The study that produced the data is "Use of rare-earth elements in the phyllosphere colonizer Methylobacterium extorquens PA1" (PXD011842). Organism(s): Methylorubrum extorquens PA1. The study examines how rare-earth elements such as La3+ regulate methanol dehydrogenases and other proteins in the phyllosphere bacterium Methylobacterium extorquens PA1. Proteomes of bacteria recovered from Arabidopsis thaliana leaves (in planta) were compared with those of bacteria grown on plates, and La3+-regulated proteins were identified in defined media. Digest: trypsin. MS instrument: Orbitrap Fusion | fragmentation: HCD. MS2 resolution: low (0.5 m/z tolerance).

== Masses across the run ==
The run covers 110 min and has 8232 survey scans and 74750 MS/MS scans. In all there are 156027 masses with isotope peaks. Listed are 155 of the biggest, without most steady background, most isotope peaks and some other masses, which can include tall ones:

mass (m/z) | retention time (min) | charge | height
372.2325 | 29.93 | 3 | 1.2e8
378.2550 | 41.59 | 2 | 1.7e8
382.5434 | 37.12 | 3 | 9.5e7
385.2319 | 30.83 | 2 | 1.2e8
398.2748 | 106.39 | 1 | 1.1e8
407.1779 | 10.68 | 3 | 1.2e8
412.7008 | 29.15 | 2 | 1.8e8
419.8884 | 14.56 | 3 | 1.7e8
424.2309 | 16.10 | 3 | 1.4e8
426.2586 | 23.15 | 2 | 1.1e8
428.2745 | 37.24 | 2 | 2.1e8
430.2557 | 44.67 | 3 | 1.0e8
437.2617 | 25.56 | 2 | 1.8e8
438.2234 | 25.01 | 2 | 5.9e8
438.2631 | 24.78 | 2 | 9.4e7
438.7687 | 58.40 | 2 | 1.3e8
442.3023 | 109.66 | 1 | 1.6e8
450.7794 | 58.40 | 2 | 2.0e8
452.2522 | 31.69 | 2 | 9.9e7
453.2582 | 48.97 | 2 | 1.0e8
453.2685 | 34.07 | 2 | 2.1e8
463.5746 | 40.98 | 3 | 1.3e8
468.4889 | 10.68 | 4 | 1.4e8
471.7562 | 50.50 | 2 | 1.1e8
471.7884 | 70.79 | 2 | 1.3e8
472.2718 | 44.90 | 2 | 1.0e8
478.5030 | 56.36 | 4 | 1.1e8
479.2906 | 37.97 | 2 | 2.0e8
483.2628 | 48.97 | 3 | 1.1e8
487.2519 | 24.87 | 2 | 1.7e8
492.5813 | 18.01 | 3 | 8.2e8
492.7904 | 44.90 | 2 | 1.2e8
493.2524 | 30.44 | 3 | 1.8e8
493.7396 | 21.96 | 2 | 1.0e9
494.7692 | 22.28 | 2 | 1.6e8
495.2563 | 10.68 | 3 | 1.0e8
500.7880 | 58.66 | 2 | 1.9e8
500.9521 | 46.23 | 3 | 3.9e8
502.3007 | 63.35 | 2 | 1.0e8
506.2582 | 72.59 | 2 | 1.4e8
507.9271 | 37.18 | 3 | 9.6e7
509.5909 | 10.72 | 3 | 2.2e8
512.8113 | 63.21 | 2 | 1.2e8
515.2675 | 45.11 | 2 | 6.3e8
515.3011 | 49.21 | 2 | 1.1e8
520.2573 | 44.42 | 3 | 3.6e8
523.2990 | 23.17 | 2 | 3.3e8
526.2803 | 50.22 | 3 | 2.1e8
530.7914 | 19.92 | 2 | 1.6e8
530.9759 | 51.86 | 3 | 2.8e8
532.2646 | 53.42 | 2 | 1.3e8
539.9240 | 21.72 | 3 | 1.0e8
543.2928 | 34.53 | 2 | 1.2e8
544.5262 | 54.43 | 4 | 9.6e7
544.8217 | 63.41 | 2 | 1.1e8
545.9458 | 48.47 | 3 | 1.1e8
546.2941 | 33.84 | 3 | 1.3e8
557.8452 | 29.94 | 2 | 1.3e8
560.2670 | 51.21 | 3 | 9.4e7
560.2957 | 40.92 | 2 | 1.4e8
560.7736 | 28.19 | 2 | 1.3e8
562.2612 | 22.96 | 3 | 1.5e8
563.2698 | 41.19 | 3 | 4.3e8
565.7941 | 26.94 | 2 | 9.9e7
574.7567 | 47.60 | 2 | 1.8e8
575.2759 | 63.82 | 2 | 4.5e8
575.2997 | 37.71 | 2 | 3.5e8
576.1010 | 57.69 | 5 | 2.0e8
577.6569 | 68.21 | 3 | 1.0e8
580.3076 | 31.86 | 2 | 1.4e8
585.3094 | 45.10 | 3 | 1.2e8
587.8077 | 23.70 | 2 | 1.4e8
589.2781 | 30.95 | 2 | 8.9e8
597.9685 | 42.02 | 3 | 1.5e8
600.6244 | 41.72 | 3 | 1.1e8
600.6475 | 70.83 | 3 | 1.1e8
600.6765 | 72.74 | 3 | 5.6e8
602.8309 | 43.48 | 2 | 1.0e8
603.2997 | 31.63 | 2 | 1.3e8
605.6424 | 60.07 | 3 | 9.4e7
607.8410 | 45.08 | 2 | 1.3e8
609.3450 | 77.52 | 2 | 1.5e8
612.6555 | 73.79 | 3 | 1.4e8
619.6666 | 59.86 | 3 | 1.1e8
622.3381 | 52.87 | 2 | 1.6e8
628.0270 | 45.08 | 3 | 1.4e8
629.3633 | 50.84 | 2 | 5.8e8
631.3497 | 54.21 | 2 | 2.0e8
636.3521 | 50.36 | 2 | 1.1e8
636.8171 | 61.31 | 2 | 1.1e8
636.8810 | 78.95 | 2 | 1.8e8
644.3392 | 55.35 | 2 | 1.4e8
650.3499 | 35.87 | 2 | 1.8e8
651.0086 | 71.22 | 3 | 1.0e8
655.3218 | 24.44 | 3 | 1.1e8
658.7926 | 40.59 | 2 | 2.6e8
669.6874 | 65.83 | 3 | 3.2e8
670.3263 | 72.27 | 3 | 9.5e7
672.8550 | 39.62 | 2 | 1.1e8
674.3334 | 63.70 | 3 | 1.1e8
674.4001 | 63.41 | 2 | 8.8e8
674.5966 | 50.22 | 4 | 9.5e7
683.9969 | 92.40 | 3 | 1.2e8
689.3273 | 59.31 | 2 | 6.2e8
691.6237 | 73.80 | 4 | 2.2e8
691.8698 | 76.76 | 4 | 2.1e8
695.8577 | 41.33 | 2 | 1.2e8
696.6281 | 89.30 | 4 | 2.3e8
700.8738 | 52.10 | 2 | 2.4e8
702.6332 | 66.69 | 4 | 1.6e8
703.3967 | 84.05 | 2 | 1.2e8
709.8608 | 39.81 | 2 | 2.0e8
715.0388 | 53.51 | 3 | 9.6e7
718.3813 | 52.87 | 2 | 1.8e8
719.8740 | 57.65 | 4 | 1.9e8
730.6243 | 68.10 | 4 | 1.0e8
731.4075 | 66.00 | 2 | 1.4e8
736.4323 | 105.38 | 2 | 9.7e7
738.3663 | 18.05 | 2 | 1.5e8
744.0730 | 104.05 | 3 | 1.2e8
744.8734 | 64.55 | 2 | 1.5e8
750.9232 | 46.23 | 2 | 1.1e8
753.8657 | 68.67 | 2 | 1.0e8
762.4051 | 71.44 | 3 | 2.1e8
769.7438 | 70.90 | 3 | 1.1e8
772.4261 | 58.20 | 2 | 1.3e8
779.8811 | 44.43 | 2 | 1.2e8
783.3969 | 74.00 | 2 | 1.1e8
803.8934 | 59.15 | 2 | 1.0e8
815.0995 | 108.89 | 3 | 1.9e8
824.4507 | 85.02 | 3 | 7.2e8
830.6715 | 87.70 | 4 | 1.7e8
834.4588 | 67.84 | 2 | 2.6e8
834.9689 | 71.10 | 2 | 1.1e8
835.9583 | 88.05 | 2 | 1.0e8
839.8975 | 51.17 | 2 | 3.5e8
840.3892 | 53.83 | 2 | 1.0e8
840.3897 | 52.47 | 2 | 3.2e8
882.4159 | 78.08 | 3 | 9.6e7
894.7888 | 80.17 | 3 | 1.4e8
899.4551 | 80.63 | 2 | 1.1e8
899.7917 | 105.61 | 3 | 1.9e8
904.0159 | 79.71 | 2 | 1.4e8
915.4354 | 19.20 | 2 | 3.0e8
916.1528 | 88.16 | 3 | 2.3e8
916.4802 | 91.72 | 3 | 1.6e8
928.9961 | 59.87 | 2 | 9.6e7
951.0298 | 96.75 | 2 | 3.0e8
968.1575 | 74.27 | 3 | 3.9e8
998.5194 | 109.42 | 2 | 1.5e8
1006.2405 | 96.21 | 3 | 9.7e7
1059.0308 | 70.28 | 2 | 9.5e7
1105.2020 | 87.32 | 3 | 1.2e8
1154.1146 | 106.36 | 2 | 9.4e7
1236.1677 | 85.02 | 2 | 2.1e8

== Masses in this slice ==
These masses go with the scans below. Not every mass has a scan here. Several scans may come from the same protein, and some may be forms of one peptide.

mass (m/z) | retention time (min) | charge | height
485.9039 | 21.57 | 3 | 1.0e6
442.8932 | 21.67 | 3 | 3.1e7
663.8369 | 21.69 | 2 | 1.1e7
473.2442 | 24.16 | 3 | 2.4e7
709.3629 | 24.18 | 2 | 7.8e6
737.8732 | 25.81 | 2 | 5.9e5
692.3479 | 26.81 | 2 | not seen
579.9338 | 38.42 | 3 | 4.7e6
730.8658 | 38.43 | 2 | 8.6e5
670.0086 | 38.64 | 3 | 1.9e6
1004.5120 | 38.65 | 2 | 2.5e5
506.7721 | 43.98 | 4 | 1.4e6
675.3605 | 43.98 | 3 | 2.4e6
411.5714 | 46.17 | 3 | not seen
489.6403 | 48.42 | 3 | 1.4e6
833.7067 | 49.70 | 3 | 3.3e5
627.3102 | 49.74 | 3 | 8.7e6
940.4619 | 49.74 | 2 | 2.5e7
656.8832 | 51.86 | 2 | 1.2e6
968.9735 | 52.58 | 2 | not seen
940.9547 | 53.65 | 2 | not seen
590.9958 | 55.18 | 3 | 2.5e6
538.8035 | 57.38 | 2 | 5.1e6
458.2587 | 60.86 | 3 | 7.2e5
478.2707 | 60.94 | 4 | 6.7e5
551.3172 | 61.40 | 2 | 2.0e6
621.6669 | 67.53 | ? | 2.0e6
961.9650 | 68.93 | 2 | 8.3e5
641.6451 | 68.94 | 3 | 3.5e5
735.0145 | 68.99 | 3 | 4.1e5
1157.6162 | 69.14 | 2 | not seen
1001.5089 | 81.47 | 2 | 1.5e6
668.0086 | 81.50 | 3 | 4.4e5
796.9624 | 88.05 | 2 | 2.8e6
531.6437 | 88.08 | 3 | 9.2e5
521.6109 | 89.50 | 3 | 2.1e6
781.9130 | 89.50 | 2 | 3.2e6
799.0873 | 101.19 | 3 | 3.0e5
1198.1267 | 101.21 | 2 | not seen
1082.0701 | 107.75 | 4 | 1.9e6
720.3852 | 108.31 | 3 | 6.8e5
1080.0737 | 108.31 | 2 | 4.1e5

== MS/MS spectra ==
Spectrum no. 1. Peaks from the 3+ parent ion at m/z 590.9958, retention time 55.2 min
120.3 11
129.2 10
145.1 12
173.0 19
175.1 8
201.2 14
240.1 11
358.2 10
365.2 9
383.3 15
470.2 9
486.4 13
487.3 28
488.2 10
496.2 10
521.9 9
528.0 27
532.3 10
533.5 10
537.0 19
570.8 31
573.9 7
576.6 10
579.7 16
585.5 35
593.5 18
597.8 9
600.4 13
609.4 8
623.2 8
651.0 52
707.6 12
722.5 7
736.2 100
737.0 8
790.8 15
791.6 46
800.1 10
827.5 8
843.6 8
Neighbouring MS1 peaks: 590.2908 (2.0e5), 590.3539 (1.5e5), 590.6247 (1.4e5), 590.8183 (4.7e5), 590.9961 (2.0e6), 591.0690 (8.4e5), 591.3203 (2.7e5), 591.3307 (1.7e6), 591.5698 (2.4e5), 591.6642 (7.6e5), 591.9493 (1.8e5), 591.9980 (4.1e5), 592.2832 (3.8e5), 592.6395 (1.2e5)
Possible identities:
  [Carbamyl]-EQGIDLTKDKLALQR | highly likely, 90%
Ion assignments:
145.1 → a1
173.0 → b1
175.1 → y1
358.2 → b3
486.4 → y8 2+
487.3 → y4
488.2 → y4 M+1
537.0 → y9 2+
593.5 → y10 2+
600.4 → y5
651.0 → y11 2+
707.6 → y12 2+
736.2 → y13 2+
800.1 → y14 2+
843.6 → y7

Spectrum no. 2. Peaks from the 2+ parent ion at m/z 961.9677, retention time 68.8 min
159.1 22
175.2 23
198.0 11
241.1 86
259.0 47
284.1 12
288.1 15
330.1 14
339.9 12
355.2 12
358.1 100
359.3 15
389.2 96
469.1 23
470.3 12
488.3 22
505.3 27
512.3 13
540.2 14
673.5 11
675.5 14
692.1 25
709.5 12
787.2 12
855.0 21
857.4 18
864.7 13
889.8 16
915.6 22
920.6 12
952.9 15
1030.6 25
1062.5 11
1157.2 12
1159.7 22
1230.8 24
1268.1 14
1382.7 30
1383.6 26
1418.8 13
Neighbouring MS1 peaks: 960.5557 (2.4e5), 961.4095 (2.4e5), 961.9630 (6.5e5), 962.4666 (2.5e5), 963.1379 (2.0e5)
Possible identities:
  [Carbamyl]-SQVFSTAEDNQNAVTIR | highly likely, 90%
Ion assignments:
175.2 → y1
241.1 → b2-H2O
259.0 → b2
288.1 → y2
330.1 → a3
358.1 → b3
359.3 → b3 M+1
389.2 → y3
488.3 → y4 or b4-NH3
505.3 → b4
673.5 → y6
915.6 → y8
952.9 → p-H2O 2+
1030.6 → y9
1159.7 → y10
1230.8 → y11
1418.8 → y13

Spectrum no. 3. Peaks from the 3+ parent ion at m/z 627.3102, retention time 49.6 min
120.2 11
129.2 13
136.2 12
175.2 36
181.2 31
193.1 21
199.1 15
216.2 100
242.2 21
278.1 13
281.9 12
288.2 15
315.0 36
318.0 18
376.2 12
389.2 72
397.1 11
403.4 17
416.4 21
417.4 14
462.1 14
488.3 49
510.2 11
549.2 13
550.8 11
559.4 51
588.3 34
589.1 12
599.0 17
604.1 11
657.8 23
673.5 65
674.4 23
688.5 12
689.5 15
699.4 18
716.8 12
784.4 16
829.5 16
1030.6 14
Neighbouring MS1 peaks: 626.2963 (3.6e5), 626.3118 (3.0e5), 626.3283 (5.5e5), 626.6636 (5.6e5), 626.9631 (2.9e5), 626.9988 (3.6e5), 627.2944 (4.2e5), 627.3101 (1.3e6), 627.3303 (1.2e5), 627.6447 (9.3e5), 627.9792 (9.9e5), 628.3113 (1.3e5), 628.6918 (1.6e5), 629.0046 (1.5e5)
Relative to scan 2, this peptide measures about 43.01 Da lighter. The peaks in common include scan 2's y1, y2, y3, y6 and y9. Shifted by that mass: scan 2's b2 to 216.2, b3 to 315.0.
Possible identities:
  SQVFSTAEDNQNAVTIR | almost certain, 99%
Ion assignments:
120.2 → Imm-F
175.2 → y1
199.1 → b2-NH3
216.2 → b2
288.2 → y2
315.0 → b3
389.2 → y3
488.3 → y4
549.2 → b5
559.4 → y5
673.5 → y6
674.4 → y6 M+1
784.4 → y7-NH3
1030.6 → y9

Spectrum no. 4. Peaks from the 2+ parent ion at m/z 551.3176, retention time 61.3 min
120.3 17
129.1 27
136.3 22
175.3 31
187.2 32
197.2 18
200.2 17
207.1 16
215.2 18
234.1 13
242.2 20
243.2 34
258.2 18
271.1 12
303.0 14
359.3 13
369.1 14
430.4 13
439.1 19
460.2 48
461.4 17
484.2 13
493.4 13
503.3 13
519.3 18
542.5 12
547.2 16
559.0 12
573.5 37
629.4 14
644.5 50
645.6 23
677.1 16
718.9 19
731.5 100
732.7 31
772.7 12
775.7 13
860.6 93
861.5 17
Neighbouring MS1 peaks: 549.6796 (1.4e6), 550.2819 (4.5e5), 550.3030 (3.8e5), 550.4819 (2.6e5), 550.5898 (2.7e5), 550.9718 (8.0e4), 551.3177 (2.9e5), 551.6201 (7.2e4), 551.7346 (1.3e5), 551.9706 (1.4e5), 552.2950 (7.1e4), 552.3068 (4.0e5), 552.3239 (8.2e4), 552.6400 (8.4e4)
Possible identities:
  GAIESAITALR | almost certain, 99%
Ion assignments:
129.1 → b2
175.3 → y1
242.2 → b3
359.3 → y3
460.2 → y4
542.5 → p-H2O 2+
573.5 → y5
644.5 → y6
645.6 → y6 M+1
731.5 → y7
732.7 → y7 M+1
860.6 → y8
861.5 → y8 M+1

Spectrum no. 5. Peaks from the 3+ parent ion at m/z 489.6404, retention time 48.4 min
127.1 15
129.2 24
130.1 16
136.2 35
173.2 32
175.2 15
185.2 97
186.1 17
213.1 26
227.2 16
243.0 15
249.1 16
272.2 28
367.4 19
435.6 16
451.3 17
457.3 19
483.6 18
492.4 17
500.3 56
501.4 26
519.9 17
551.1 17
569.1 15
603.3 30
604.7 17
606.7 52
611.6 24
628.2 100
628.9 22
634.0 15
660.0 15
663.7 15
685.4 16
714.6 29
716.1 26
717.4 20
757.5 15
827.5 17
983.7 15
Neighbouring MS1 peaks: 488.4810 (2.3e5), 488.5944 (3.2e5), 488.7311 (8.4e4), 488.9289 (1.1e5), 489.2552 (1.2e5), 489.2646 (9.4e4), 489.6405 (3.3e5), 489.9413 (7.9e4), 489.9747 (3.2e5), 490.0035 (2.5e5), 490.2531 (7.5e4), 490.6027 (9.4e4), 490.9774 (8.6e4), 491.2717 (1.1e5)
Possible identities:
  VLTAVLLEKPGK[Carbamyl]R | more likely than not, 70%
  VLTAVLLEK[Carbamyl]PGKR | less likely, 10%
  anything else | less likely, 20%
The doubt is over which residue is modified.
Ion assignments for the leading candidate:
175.2 → y1
185.2 → a2
213.1 → b2
435.6 → y7 2+
492.4 → y8 2+
500.3 → y4
628.2 → y5 or y11 2+
757.5 → y6
983.7 → y8

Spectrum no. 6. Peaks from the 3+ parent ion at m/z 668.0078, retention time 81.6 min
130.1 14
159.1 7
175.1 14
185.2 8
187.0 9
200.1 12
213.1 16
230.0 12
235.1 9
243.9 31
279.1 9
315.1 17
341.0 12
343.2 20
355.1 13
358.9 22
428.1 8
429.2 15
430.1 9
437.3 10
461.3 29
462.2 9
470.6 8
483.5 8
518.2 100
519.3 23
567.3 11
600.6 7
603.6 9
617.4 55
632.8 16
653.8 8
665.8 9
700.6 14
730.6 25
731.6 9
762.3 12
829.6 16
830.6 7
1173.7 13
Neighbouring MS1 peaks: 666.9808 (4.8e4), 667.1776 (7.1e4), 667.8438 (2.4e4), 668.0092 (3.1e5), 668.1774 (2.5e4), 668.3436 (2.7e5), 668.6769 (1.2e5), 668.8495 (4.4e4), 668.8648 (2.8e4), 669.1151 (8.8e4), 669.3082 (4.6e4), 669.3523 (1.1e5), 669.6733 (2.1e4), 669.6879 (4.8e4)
Possible identities:
  DAGVSASEIDEVVLVGGQTR | almost certain, 99%
Ion assignments:
159.1 → a2
175.1 → y1
187.0 → b2
243.9 → b3
315.1 → a4
343.2 → b4
461.3 → y4
462.2 → y4 M+1
518.2 → y5
519.3 → y5 M+1
617.4 → y6
730.6 → y7
731.6 → y7 M+1
829.6 → y8
1173.7 → b12

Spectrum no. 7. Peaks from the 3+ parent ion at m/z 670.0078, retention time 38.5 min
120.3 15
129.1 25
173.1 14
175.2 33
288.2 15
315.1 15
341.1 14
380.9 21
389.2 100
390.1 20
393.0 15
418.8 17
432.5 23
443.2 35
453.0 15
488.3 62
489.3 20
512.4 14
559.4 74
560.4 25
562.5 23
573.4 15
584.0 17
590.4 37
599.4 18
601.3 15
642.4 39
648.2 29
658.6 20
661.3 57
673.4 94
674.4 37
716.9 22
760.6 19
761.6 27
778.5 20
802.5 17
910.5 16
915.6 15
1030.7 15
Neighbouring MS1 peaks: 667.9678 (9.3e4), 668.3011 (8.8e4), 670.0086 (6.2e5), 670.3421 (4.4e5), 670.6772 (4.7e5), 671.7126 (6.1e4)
Against scan 3, the neutral mass is about 128.09 Da heavier. Shared peaks include that scan's y1, y2, y3, y4, y5 and y6. Moved by the same mass: that scan's b3 to 443.2 (b4 here).
Possible identities:
  KSQVFSTAEDNQNAVTIR | almost certain, 99%
Ion assignments:
173.1 → b3 2+
175.2 → y1
288.2 → y2
389.2 → y3
390.1 → y3 M+1
443.2 → b4
488.3 → y4
489.3 → y4 M+1
559.4 → y5
560.4 → y5 M+1
573.4 → b5-NH3
590.4 → b5
673.4 → y6
674.4 → y6 M+1
778.5 → b7
915.6 → y8

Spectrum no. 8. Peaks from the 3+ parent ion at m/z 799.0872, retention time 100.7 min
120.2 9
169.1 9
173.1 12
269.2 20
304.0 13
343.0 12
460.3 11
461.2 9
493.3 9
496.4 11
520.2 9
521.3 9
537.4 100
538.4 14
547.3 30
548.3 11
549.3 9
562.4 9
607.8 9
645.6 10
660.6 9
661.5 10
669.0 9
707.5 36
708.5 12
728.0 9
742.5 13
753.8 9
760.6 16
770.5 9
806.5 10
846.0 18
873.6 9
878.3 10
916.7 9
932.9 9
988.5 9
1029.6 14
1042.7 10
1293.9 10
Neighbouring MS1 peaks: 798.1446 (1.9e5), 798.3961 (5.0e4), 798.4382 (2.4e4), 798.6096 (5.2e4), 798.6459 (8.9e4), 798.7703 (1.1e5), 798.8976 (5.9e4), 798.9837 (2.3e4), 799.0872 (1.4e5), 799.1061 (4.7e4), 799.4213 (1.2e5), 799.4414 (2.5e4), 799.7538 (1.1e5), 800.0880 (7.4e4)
Possible identities:
  [Carbamyl]-EMAADNKLLGQFDLVGIPPAPR | highly likely, 85%
  anything else | less likely, 15%
Ion assignments:
120.2 → Imm-F
173.1 → b1
269.2 → y5 2+
304.0 → b2
460.3 → y9 2+
537.4 → y5
538.4 → y5 M+1
607.8 → b11 2+
707.5 → y7
708.5 → y7 M+1
806.5 → y8
873.6 → b16 2+
1029.6 → b9

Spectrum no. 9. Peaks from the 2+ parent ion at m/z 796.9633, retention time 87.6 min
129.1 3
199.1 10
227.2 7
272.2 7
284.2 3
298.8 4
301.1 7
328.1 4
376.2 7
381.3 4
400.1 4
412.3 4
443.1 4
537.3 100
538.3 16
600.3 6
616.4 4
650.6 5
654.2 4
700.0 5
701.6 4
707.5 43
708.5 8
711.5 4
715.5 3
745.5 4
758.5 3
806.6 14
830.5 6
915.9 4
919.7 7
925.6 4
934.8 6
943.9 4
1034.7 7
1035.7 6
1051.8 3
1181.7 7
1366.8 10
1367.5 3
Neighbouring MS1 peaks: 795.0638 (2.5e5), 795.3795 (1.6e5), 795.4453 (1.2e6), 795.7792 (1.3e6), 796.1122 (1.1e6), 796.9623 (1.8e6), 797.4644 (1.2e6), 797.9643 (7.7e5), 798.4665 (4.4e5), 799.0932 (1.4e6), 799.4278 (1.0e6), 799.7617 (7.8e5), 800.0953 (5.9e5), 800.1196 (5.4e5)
Relative to scan 8, this peptide measures about 802.33 Da lighter. Shared peaks include that scan's y5, y7 and y8. Shifted by that mass: that scan's b9 to 227.2 (b2 here).
Possible identities:
  LLGQFDLVGIPPAPR | almost certain, 99%
Ion assignments:
199.1 → a2
227.2 → b2
272.2 → y2
284.2 → b3
412.3 → b4
537.3 → y5
538.3 → y5 M+1
650.6 → y6
707.5 → y7
708.5 → y7 M+1
806.6 → y8
919.7 → y9
925.6 → b9-H2O
1034.7 → y10
1181.7 → y11
1366.8 → y13

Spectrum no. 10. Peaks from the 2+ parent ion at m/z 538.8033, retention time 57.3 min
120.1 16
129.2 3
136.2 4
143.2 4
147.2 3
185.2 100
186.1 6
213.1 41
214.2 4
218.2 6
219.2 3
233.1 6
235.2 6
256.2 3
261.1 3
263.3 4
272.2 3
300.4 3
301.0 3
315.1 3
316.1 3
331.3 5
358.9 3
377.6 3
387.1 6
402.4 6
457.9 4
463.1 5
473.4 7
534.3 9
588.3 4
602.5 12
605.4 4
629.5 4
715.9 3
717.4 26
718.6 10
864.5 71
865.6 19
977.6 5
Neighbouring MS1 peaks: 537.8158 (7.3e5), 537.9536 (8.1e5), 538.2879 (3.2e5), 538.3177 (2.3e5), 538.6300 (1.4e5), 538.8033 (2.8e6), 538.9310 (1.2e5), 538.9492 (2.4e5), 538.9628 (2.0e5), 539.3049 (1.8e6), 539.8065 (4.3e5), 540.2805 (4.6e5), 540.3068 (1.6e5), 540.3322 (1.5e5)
Possible identities:
  VLFDEAAIAK | almost certain, 99%
Ion assignments:
120.1 → Imm-F
129.2 → y1-H2O
147.2 → y1
185.2 → a2
213.1 → b2
218.2 → y2
331.3 → y3
402.4 → y4
473.4 → y5
602.5 → y6
717.4 → y7
718.6 → y7 M+1
864.5 → y8
865.6 → y8 M+1
977.6 → y9

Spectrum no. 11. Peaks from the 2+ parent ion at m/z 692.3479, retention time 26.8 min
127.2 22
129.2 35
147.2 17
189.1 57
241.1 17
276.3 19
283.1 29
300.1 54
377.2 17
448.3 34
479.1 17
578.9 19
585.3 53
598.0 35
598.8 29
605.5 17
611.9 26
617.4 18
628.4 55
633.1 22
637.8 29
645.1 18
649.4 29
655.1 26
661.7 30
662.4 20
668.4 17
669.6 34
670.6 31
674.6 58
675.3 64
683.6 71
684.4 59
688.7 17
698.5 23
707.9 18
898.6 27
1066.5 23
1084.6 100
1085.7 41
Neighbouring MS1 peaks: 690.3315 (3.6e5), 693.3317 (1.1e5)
Possible identities:
  [Carbamidomethyl]-NQGESLIHATEK | about even, 45%
  anything else | about even, 55%
Ion assignments:
129.2 → y1-H2O
147.2 → y1
276.3 → y2
283.1 → b2-NH3
300.1 → b2
377.2 → y3
448.3 → y4
585.3 → y5
668.4 → b6-H2O
683.6 → p-H2O 2+
698.5 → y6
898.6 → y8
1066.5 → y10-H2O
1084.6 → y10
1085.7 → y10 M+1

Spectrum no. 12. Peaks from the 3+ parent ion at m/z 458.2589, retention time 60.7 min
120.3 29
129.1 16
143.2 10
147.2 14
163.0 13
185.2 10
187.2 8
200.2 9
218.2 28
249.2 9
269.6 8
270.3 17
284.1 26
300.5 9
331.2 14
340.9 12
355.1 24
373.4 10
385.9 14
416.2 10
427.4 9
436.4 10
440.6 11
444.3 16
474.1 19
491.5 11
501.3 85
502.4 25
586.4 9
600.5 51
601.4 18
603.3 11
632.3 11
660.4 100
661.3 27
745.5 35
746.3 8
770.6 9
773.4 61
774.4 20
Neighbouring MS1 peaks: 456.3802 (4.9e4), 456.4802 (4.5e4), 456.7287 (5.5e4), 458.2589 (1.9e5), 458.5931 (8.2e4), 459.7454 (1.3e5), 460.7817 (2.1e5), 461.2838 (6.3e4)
Possible identities:
  MRADEGLVGLIAK | almost certain, 99%
Ion assignments:
129.1 → y1-H2O
147.2 → y1
200.2 → y2-H2O
218.2 → y2
331.2 → y3 or a3
385.9 → y8 2+
444.3 → y4
474.1 → b4
501.3 → y5
502.4 → y5 M+1
600.5 → y6
601.4 → y6 M+1
603.3 → b5
660.4 → b6
661.3 → b6 M+1
770.6 → y8
773.4 → b7
774.4 → b7 M+1

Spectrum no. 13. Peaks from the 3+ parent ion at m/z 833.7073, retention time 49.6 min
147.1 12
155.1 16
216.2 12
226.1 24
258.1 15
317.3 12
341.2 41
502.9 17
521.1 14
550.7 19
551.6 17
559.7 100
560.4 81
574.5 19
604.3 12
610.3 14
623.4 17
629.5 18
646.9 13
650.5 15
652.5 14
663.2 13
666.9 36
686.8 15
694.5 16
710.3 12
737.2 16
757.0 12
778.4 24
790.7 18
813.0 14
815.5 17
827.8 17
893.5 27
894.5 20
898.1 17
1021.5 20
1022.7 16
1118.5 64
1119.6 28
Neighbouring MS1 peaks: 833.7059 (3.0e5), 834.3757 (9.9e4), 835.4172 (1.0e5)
Possible identities:
  LGEAMYAASQTEGAPGADGAASTDEK at M+1 | highly likely, 90%
Ion assignments:
147.1 → y1
559.7 → y12 2+
650.5 → y6
778.4 → y8
827.8 → p-H2O 3+
893.5 → y9
1021.5 → y11
1118.5 → y12
1119.6 → y12 M+1

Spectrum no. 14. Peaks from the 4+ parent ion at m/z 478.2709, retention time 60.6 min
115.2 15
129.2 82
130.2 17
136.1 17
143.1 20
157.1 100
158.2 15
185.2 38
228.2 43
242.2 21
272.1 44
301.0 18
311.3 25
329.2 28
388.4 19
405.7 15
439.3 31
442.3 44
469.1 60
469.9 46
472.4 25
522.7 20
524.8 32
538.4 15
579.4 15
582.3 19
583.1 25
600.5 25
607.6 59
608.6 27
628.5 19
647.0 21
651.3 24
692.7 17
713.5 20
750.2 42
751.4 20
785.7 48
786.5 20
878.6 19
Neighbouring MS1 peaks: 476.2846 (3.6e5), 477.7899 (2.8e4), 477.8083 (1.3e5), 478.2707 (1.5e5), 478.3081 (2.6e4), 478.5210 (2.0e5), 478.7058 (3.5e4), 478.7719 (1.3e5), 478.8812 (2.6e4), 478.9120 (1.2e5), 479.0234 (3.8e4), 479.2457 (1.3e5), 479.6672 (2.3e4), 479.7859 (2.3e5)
Possible identities:
  GVALADGIGLGHVVLHEPR | almost certain, 99%
Ion assignments:
129.2 → a2
157.1 → b2
228.2 → b3
272.1 → y2
538.4 → y4
607.6 → y11 2+
651.3 → y5
692.7 → y13 2+
750.2 → y6 or y14 2+
785.7 → y15 2+

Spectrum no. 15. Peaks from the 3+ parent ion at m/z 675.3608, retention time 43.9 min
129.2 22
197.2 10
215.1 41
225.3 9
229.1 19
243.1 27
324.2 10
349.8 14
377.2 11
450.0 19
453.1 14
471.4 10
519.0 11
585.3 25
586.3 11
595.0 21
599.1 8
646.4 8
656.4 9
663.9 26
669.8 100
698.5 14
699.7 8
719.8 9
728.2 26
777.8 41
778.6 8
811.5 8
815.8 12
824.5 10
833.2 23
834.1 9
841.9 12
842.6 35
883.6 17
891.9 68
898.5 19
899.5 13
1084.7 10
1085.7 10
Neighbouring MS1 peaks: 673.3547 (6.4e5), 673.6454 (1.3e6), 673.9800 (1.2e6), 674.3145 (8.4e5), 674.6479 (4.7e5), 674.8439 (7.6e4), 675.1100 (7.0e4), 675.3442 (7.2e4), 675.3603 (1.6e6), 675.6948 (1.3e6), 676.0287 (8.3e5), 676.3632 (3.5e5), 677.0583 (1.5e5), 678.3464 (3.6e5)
Possible identities:
  ELVEVKNQGESLIHATEK | almost certain, 99%
Ion assignments:
129.2 → y1-H2O
215.1 → a2
243.1 → b2
324.2 → b3-H2O
349.8 → b6 2+ or y6 2+
377.2 → y3
450.0 → y8 2+
519.0 → y14 3+
585.3 → y5
586.3 → y5 M+1
595.0 → y16 3+
599.1 → b11-NH3 2+
663.9 → y12 2+ or b12 2+
669.8 → p-H2O 3+
698.5 → b6 or y6
728.2 → y13 2+
777.8 → y14 2+
811.5 → y7
824.5 → b15 2+
841.9 → y15 2+
891.9 → y16 2+
898.5 → y8
899.5 → y8 M+1
1084.7 → y10

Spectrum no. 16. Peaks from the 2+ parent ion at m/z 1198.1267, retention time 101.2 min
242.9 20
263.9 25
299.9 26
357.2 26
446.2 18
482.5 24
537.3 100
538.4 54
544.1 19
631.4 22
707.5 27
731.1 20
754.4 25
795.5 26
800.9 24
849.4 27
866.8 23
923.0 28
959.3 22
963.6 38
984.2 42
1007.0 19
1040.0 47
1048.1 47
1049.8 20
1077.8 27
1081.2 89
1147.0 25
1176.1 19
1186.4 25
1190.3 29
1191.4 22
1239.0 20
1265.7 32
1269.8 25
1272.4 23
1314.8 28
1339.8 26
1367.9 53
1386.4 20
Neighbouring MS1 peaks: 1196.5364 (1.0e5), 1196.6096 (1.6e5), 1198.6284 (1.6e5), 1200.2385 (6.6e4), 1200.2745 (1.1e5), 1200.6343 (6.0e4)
Possible identities: no peptide assigned

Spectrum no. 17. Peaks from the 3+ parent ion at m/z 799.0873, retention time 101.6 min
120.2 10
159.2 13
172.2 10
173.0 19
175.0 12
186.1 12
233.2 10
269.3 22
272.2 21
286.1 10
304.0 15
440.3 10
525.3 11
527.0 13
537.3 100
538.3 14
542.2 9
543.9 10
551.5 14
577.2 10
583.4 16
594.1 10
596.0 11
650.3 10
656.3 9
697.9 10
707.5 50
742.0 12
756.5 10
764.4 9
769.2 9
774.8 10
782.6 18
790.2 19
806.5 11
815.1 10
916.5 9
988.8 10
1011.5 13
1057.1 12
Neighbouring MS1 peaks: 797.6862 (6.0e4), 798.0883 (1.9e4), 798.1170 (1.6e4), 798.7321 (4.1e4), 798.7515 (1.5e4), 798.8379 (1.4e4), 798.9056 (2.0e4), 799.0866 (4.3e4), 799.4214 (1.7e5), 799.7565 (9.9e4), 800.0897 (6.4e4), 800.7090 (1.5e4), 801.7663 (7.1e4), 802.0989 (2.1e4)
The same precursor as scan 8. The peaks in common include scan 8's b1, b2, y5, y5 2+, y7 and y8.
Possible identities:
  [Carbamyl]-EMAADNKLLGQFDLVGIPPAPR | highly likely, 90%
Ion assignments:
120.2 → Imm-F
172.2 → y3 2+
173.0 → b1
175.0 → y1
269.3 → y5 2+
272.2 → y2
286.1 → b2-H2O
304.0 → b2
440.3 → y4
537.3 → y5
538.3 → y5 M+1
543.9 → b10 2+
650.3 → y6
707.5 → y7
742.0 → y21 3+
806.5 → y8
916.5 → b8
1011.5 → b9-H2O or y19 2+

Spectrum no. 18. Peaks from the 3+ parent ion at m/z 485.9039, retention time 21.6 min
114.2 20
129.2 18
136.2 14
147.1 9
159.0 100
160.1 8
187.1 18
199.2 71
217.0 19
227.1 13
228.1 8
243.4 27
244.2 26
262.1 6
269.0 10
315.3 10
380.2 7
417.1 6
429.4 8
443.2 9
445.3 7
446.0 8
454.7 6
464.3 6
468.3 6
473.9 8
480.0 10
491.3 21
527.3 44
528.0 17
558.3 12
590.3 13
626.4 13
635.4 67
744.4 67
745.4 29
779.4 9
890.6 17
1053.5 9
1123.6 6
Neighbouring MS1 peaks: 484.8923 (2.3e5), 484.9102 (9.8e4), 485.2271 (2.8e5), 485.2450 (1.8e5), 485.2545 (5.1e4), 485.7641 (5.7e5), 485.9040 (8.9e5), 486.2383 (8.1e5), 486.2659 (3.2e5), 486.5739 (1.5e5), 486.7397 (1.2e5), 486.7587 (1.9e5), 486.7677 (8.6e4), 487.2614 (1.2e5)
Possible identities:
  SVSEYGDKVSAADK | almost certain, 99%
Ion assignments:
129.2 → y1-H2O
136.2 → Imm-Y
147.1 → y1
159.0 → a2
187.1 → b2
262.1 → y2
315.3 → y3-H2O
417.1 → y8 2+
446.0 → y9 2+
480.0 → p-H2O 3+
491.3 → y5
590.3 → y6
626.4 → y12-H2O 2+
635.4 → y12 2+
890.6 → y9
1053.5 → y10
1123.6 → b11

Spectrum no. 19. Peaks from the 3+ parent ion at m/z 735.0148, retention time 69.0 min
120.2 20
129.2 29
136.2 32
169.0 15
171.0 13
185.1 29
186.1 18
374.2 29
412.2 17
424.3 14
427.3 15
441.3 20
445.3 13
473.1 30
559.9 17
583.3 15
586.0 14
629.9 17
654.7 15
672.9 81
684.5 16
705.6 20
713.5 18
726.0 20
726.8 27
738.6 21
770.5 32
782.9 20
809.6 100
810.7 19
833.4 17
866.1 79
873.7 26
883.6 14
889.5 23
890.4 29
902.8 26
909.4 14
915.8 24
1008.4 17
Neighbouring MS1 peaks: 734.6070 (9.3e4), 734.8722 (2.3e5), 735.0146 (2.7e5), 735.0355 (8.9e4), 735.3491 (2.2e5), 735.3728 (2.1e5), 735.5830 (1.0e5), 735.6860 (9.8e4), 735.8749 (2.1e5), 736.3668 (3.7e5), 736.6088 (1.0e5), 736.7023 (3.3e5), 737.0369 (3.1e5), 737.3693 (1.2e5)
Possible identities: not identified

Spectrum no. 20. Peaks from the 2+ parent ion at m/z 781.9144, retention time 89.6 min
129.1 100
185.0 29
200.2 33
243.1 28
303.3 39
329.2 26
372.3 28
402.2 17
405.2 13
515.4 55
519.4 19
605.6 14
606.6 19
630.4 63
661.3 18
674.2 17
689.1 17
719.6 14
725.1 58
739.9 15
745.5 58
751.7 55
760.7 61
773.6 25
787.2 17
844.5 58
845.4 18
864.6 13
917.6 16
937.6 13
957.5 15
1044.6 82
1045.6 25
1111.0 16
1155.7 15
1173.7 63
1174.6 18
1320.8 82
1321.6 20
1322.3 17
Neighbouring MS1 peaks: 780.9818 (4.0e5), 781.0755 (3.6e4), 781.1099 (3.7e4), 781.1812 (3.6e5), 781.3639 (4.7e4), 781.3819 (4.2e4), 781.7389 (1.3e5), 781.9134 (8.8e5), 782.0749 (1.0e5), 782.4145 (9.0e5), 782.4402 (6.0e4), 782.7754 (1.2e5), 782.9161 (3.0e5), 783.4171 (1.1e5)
Possible identities:
  [Carbamyl]-AKFESLVDDLVQR | about even, 55%
  AK[Carbamyl]FESLVDDLVQR | less likely, 30%
  anything else | less likely, 15%
The doubt is over which residue is modified.
Ion assignments for the leading candidate:
243.1 → b2
303.3 → y2
372.3 → b3-H2O
402.2 → y3
515.4 → y4
519.4 → b4
630.4 → y5
719.6 → b6
725.1 → y12 2+
745.5 → y6
844.5 → y7
845.4 → y7 M+1
957.5 → y8
1044.6 → y9
1045.6 → y9 M+1
1155.7 → y10-H2O
1173.7 → y10
1174.6 → y10 M+1
1320.8 → y11

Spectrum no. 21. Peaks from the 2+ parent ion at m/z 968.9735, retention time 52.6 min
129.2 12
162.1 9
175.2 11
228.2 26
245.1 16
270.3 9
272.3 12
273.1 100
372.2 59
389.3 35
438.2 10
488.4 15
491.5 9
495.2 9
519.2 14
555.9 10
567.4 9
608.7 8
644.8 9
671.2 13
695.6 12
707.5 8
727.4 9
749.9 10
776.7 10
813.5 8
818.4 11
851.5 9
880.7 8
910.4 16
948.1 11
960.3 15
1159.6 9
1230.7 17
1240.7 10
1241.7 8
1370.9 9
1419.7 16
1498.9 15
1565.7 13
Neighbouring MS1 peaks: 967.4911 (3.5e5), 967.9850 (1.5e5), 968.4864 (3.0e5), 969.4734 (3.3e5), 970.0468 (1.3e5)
Against scan 3, the neutral mass is about 57.02 Da heavier. Recurring here: that scan's y1, y3 and y4. Shifted by that mass: that scan's b2 to 273.1, b3 to 372.2.
Possible identities:
  [Carbamidomethyl]-SQVFSTAEDNQNAVTIR | more likely than not, 70%
  anything else | less likely, 30%
Ion assignments:
175.2 → y1
245.1 → a2
270.3 → y2-H2O
273.1 → b2
372.2 → b3
389.3 → y3
488.4 → y4
519.2 → b4
707.5 → b6
1159.6 → y10
1230.7 → y11
1565.7 → y14

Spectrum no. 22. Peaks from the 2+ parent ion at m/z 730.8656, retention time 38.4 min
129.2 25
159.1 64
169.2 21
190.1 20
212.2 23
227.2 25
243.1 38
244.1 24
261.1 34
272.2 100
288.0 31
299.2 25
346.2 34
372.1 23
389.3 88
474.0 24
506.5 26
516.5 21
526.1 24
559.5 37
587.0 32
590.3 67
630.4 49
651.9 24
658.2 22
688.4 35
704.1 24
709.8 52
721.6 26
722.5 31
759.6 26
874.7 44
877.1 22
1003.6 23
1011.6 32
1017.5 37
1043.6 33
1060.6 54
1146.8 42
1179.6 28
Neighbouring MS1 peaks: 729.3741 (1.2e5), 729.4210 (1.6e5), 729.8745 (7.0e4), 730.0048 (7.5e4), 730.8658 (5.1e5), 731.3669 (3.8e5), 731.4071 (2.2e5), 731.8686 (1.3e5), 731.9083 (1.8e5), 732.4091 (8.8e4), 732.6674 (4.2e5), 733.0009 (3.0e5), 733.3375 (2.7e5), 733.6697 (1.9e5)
Possible identities:
  SALEGEDAEGIKAK[Carbamyl] | less likely, 35%
  SALEGEDAEGIK[Carbamyl]AK | less likely, 30%
  anything else | less likely, 35%
The doubt is over which residue is modified.
Ion assignments for the leading candidate:
159.1 → b2
190.1 → y1
243.1 → y2-H2O
261.1 → y2
272.2 → b3
389.3 → y3
559.5 → y5
651.9 → y12 2+
688.4 → y6
759.6 → y7
874.7 → y8
1003.6 → y9
1060.6 → y10

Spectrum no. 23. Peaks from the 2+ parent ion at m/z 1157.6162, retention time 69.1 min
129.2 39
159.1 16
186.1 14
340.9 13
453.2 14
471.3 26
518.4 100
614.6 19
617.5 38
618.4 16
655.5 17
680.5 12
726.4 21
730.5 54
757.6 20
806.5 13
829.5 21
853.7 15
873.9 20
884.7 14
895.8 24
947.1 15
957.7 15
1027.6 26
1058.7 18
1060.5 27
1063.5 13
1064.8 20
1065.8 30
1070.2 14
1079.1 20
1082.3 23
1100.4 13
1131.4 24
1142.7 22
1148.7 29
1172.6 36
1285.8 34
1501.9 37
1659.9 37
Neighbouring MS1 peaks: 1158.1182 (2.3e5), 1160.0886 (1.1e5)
Against scan 6, the neutral mass is about 312.22 Da heavier. Shared peaks include scan 6's y5, y6, y7 and y8. Shifted by that mass: that scan's b4 to 655.5 (b7 here).
Possible identities:
  ALKDAGVSASEIDEVVLVGGQTR | highly likely, 90%
Ion assignments:
518.4 → y5
617.5 → y6
618.4 → y6 M+1
655.5 → b7
730.5 → y7
829.5 → y8
1065.8 → y21 2+
1142.7 → b12
1148.7 → p-H2O 2+
1172.6 → y11
1285.8 → y12
1501.9 → y14
1659.9 → y16

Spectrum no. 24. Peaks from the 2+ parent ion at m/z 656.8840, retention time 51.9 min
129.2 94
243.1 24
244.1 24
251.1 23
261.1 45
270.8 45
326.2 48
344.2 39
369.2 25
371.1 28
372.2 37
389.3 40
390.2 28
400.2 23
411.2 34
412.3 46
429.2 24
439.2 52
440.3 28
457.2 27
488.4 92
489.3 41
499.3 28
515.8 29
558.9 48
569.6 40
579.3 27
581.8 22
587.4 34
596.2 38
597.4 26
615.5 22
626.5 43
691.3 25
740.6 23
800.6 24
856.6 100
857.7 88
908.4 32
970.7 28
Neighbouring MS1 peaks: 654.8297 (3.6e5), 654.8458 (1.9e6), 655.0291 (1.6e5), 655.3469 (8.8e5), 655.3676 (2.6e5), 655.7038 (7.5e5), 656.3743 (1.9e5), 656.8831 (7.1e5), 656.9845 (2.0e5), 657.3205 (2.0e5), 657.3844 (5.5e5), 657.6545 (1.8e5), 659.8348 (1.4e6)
Possible identities:
  AGNTLGVLVVQNK | almost certain, 99%
Ion assignments:
129.2 → b2
243.1 → b3
244.1 → y2-NH3
261.1 → y2
326.2 → b4-H2O
344.2 → b4
371.1 → y3-H2O
389.3 → y3
400.2 → y7 2+
429.2 → a5 or y8 2+
439.2 → b5-H2O
457.2 → b5
488.4 → y4
489.3 → y4 M+1
569.6 → y5-H2O
587.4 → y5
856.6 → y8

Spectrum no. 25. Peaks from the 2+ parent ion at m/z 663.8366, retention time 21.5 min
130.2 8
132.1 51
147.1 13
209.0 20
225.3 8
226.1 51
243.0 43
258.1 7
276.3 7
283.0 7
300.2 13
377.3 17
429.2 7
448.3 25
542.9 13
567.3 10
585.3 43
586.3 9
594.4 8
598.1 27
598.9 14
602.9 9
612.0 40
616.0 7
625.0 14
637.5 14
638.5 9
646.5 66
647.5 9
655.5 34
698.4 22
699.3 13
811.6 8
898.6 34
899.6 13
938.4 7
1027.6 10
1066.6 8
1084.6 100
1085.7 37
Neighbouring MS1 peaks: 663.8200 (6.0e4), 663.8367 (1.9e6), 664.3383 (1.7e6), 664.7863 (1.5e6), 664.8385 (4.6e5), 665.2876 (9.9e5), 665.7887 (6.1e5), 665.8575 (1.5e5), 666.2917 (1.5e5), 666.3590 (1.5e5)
Against scan 15, the neutral mass is about 697.40 Da lighter. Shared peaks include scan 15's y3, y5, y7, y8 and y10. Moved by the same mass, divided by the ion's charge: that scan's y16 2+ to 542.9 (y10 2+ here).
Possible identities:
  NQGESLIHATEK | almost certain, 99%
Ion assignments:
130.2 → y1-NH3
147.1 → y1
225.3 → b2-H2O
226.1 → b2-NH3
243.0 → b2
258.1 → y2-H2O
276.3 → y2
283.0 → b3-NH3
300.2 → b3
377.3 → y3
429.2 → b4
448.3 → y4
542.9 → y10 2+
567.3 → y5-H2O
585.3 → y5
586.3 → y5 M+1
698.4 → y6
699.3 → y6 M+1
811.6 → y7
898.6 → y8
899.6 → y8 M+1
1027.6 → y9
1066.6 → y10-H2O
1084.6 → y10
1085.7 → y10 M+1

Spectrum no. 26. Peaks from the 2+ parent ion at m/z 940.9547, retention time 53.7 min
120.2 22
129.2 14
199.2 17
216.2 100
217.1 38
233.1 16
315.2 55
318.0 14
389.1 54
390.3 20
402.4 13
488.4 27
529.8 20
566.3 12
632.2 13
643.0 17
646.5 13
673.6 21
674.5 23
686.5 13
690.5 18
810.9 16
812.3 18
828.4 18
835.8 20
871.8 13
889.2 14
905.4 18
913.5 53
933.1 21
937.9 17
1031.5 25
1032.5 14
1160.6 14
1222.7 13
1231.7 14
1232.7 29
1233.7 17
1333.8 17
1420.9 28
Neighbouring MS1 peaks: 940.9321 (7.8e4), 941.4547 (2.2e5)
Possible identities:
  SQVFSTAEDN[Deamidated]QNAVTIR | about even, 40%
  SQVFSTAEDNQN[Deamidated]AVTIR | less likely, 30%
  SQVFSTAEDNQ[Deamidated]NAVTIR | less likely, 20%
The doubt is over which residue is modified.
Ion assignments for the leading candidate:
120.2 → Imm-F
199.2 → b2-NH3
216.2 → b2
315.2 → b3
488.4 → y4
632.2 → b6-H2O
673.6 → y6
1031.5 → y9
1032.5 → y9 M+1
1160.6 → y10
1231.7 → y11

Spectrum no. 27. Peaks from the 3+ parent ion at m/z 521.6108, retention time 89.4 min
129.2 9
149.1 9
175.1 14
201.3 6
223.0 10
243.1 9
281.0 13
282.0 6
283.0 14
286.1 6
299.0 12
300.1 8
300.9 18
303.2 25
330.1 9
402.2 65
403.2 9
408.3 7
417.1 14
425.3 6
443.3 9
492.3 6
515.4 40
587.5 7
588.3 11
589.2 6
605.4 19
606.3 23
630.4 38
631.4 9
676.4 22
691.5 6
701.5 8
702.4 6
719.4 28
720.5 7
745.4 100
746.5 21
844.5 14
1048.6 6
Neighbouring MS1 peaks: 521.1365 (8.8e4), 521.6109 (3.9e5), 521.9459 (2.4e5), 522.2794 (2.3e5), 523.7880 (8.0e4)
Possible identities:
  [Carbamyl]-AKFESLVDDLVQR | about even, 50%
  AK[Carbamyl]FESLVDDLVQR | less likely, 35%
The doubt is over which residue is modified.
Ion assignments for the leading candidate:
175.1 → y1
243.1 → b2
286.1 → y2-NH3
303.2 → y2
402.2 → y3
403.2 → y3 M+1
515.4 → y4
587.5 → y10 2+
588.3 → b5-H2O
589.2 → b5-H2O M+1
606.3 → b5
630.4 → y5
631.4 → y5 M+1
691.5 → a6
701.5 → b6-H2O
719.4 → b6
720.5 → b6 M+1
745.4 → y6
746.5 → y6 M+1
844.5 → y7
1048.6 → b9

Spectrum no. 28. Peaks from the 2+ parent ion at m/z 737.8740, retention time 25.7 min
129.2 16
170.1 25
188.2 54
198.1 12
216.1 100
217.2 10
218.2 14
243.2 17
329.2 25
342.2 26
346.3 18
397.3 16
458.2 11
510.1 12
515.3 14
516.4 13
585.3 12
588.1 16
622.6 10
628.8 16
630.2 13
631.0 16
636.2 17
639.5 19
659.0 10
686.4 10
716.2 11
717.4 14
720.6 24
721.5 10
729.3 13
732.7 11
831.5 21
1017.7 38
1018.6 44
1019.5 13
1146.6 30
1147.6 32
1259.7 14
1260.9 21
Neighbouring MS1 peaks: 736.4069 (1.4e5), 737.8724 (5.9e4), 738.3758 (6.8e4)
Possible identities:
  [Carbamidomethyl]-SALEGEDAEGIKAK | more likely than not, 70%
  anything else | less likely, 30%
Ion assignments:
129.2 → y1-H2O
188.2 → a2
198.1 → b2-H2O
216.1 → b2
218.2 → y2
329.2 → b3
346.3 → y3
458.2 → b4
515.3 → b5
831.5 → y8
1017.7 → y10
1146.6 → y11
1259.7 → y12

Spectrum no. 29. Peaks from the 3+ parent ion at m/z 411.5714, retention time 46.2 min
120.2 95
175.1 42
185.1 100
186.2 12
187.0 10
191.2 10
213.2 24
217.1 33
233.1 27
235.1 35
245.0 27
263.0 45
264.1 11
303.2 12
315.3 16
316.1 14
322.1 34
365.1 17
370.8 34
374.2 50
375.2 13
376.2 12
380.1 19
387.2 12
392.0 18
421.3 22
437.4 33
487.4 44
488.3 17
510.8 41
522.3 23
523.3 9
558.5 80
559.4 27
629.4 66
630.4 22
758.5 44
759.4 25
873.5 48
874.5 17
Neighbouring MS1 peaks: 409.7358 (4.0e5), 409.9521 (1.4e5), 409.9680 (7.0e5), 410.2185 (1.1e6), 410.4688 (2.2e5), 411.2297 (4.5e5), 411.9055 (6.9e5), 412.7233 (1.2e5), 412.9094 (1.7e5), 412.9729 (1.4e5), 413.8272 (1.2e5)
Against scan 10, this peptide measures about 156.10 Da heavier. The peaks in common include that scan's b2. Moved by the same mass: scan 10's y1 to 303.2 (y2 here), y2 to 374.2 (y3 here), y3 to 487.4 (y4 here), y4 to 558.5 (y5 here), y5 to 629.4 (y6 here).
Possible identities:
  VLFDEAAIAKR | almost certain, 99%
Ion assignments:
120.2 → Imm-F
175.1 → y1
185.1 → a2
213.2 → b2
303.2 → y2
315.3 → y6 2+
374.2 → y3
375.2 → y3 M+1
380.1 → y7 2+
421.3 → b8-H2O 2+
437.4 → y8 2+
487.4 → y4
488.3 → y4 M+1
510.8 → y9 2+
558.5 → y5
559.4 → y5 M+1
629.4 → y6
630.4 → y6 M+1
758.5 → y7
759.4 → y7 M+1
873.5 → y8
874.5 → y8 M+1

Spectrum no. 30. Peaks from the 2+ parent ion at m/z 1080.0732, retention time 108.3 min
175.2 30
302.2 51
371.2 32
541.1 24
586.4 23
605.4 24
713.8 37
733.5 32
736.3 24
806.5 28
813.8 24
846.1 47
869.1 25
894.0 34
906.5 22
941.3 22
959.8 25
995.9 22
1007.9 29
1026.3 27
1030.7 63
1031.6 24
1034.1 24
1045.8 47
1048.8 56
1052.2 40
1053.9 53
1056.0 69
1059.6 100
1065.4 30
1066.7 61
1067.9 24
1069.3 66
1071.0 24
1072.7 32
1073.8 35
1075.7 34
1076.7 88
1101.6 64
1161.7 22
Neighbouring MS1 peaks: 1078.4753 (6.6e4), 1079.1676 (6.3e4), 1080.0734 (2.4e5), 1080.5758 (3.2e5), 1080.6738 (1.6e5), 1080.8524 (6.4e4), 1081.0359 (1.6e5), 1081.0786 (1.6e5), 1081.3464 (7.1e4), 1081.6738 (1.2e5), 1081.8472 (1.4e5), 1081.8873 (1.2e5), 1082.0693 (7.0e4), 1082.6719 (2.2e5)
Possible identities:
  AMVLSADAAEVAALIQSELTR | highly likely, 90%
Ion assignments:
175.2 → y1
302.2 → b3
605.4 → y5
733.5 → y6
959.8 → y8
1030.7 → y9
1031.6 → y9 M+1
1071.0 → p-H2O 2+
1101.6 → y10

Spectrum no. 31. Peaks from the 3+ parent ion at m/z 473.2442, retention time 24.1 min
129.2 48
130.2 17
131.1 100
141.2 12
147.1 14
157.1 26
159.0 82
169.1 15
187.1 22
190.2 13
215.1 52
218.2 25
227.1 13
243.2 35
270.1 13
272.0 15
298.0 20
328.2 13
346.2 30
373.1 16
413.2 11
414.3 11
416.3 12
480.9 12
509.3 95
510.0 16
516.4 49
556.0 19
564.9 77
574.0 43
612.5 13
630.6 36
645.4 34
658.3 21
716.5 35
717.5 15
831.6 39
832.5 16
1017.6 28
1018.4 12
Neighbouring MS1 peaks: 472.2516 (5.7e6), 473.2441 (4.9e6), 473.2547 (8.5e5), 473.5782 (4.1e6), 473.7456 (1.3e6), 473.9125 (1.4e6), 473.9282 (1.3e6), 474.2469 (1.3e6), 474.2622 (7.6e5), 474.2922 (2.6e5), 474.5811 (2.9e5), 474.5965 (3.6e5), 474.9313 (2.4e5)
Possible identities:
  SALEGEDAEGIKAK | almost certain, 99%
Ion assignments:
129.2 → y1-H2O
131.1 → a2
141.2 → b2-H2O
147.1 → y1
159.0 → b2
218.2 → y2
328.2 → y3-H2O
346.2 → y3
416.3 → y8 2+
480.9 → y9 2+
509.3 → y10 2+
516.4 → y5
574.0 → y11 2+
630.6 → y12 2+
645.4 → y6
716.5 → y7
717.5 → y7 M+1
831.6 → y8
832.5 → y8 M+1
1017.6 → y10
1018.4 → y10 M+1

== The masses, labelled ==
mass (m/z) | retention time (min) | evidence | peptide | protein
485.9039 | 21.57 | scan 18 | SVSEYGDKVSAADK | dnaK
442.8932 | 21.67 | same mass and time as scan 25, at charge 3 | NQGESLIHATEK | dnaK
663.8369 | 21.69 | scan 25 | NQGESLIHATEK | dnaK
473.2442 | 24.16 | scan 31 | SALEGEDAEGIKAK | dnaK
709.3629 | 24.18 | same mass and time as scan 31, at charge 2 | SALEGEDAEGIKAK | dnaK
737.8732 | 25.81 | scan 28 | [Carbamidomethyl]-SALEGEDAEGIKAK (uncertain) | dnaK, if the peptide is right
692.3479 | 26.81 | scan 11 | [Carbamidomethyl]-NQGESLIHATEK (only a guess) | dnaK, if the peptide is right
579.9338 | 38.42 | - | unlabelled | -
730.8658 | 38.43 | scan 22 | SALEGEDAEGIKAK[Carbamyl] (only a guess) | dnaK, if the peptide is right
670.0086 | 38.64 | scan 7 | KSQVFSTAEDNQNAVTIR | dnaK
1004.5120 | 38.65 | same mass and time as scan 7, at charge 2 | KSQVFSTAEDNQNAVTIR | dnaK
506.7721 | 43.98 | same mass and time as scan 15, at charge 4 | ELVEVKNQGESLIHATEK | dnaK
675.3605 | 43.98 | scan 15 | ELVEVKNQGESLIHATEK | dnaK
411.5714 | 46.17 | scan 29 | VLFDEAAIAKR | hpt
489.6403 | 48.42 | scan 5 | VLTAVLLEKPGK[Carbamyl]R (site uncertain) | hpt
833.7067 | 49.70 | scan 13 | LGEAMYAASQTEGAPGADGAASTDEK at M+1 | dnaK
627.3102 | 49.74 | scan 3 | SQVFSTAEDNQNAVTIR | dnaK
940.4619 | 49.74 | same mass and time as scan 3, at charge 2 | SQVFSTAEDNQNAVTIR | dnaK
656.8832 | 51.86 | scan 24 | AGNTLGVLVVQNK | phosphoenolpyruvate--protein phosphotransferase (B7L248)
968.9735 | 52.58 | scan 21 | [Carbamidomethyl]-SQVFSTAEDNQNAVTIR (uncertain) | dnaK, if the peptide is right
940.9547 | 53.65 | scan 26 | SQVFSTAEDN[Deamidated]QNAVTIR (site uncertain) | dnaK
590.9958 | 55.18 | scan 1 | [Carbamyl]-EQGIDLTKDKLALQR | dnaK
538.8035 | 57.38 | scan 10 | VLFDEAAIAK | hpt
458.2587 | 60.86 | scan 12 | MRADEGLVGLIAK | phosphoenolpyruvate--protein phosphotransferase (B7L248)
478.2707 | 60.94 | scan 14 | GVALADGIGLGHVVLHEPR | phosphoenolpyruvate--protein phosphotransferase (B7L248)
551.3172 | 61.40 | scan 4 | GAIESAITALR | dnaK
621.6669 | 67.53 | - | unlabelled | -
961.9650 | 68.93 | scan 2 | [Carbamyl]-SQVFSTAEDNQNAVTIR | dnaK
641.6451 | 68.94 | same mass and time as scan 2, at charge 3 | [Carbamyl]-SQVFSTAEDNQNAVTIR | dnaK
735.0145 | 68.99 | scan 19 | unlabelled | -
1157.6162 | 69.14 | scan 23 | ALKDAGVSASEIDEVVLVGGQTR | dnaK
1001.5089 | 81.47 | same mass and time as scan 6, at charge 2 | DAGVSASEIDEVVLVGGQTR | dnaK
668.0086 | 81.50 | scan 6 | DAGVSASEIDEVVLVGGQTR | dnaK
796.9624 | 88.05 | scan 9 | LLGQFDLVGIPPAPR | dnaK
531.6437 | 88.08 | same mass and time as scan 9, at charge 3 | LLGQFDLVGIPPAPR | dnaK
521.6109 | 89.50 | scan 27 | [Carbamyl]-AKFESLVDDLVQR (site uncertain) | dnaK
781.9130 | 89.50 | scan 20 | [Carbamyl]-AKFESLVDDLVQR (site uncertain) | dnaK
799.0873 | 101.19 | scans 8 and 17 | [Carbamyl]-EMAADNKLLGQFDLVGIPPAPR | dnaK
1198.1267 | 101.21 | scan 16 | unlabelled | -
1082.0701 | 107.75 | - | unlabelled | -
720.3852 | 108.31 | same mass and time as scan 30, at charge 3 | AMVLSADAAEVAALIQSELTR | phosphoenolpyruvate--protein phosphotransferase (B7L248)
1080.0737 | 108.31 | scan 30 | AMVLSADAAEVAALIQSELTR | phosphoenolpyruvate--protein phosphotransferase (B7L248)

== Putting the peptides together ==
- Scans 1, 2, 3, 4, 6, 7, 8, 9, 13, 15, 17, 18, 20, 23, 25, 26, 27 and 31: 14 peptides of Chaperone protein DnaK (dnaK, A9W6R7, Methylorubrum extorquens). These scans cover residues 242-256, 298-310, 318-340, 417-434, 441-462, 526-582 and 593-618 of its 639 residues. Scans 11, 21, 22 and 28 may belong here too.
- Scans 5, 10 and 29: 3 peptides of Hypoxanthine phosphoribosyltransferase (hpt, A0A2N9AQD2, Methylorubrum extorquens). These scans cover residues 35-45 and 151-163 of its 214 residues.
- Scans 12, 14, 24 and 30: 4 peptides of phosphoenolpyruvate--protein phosphotransferase (Mchl_0920, B7L248, Methylorubrum extorquens). These scans cover residues 74-86, 124-136, 184-202 and 711-731 of its 753 residues.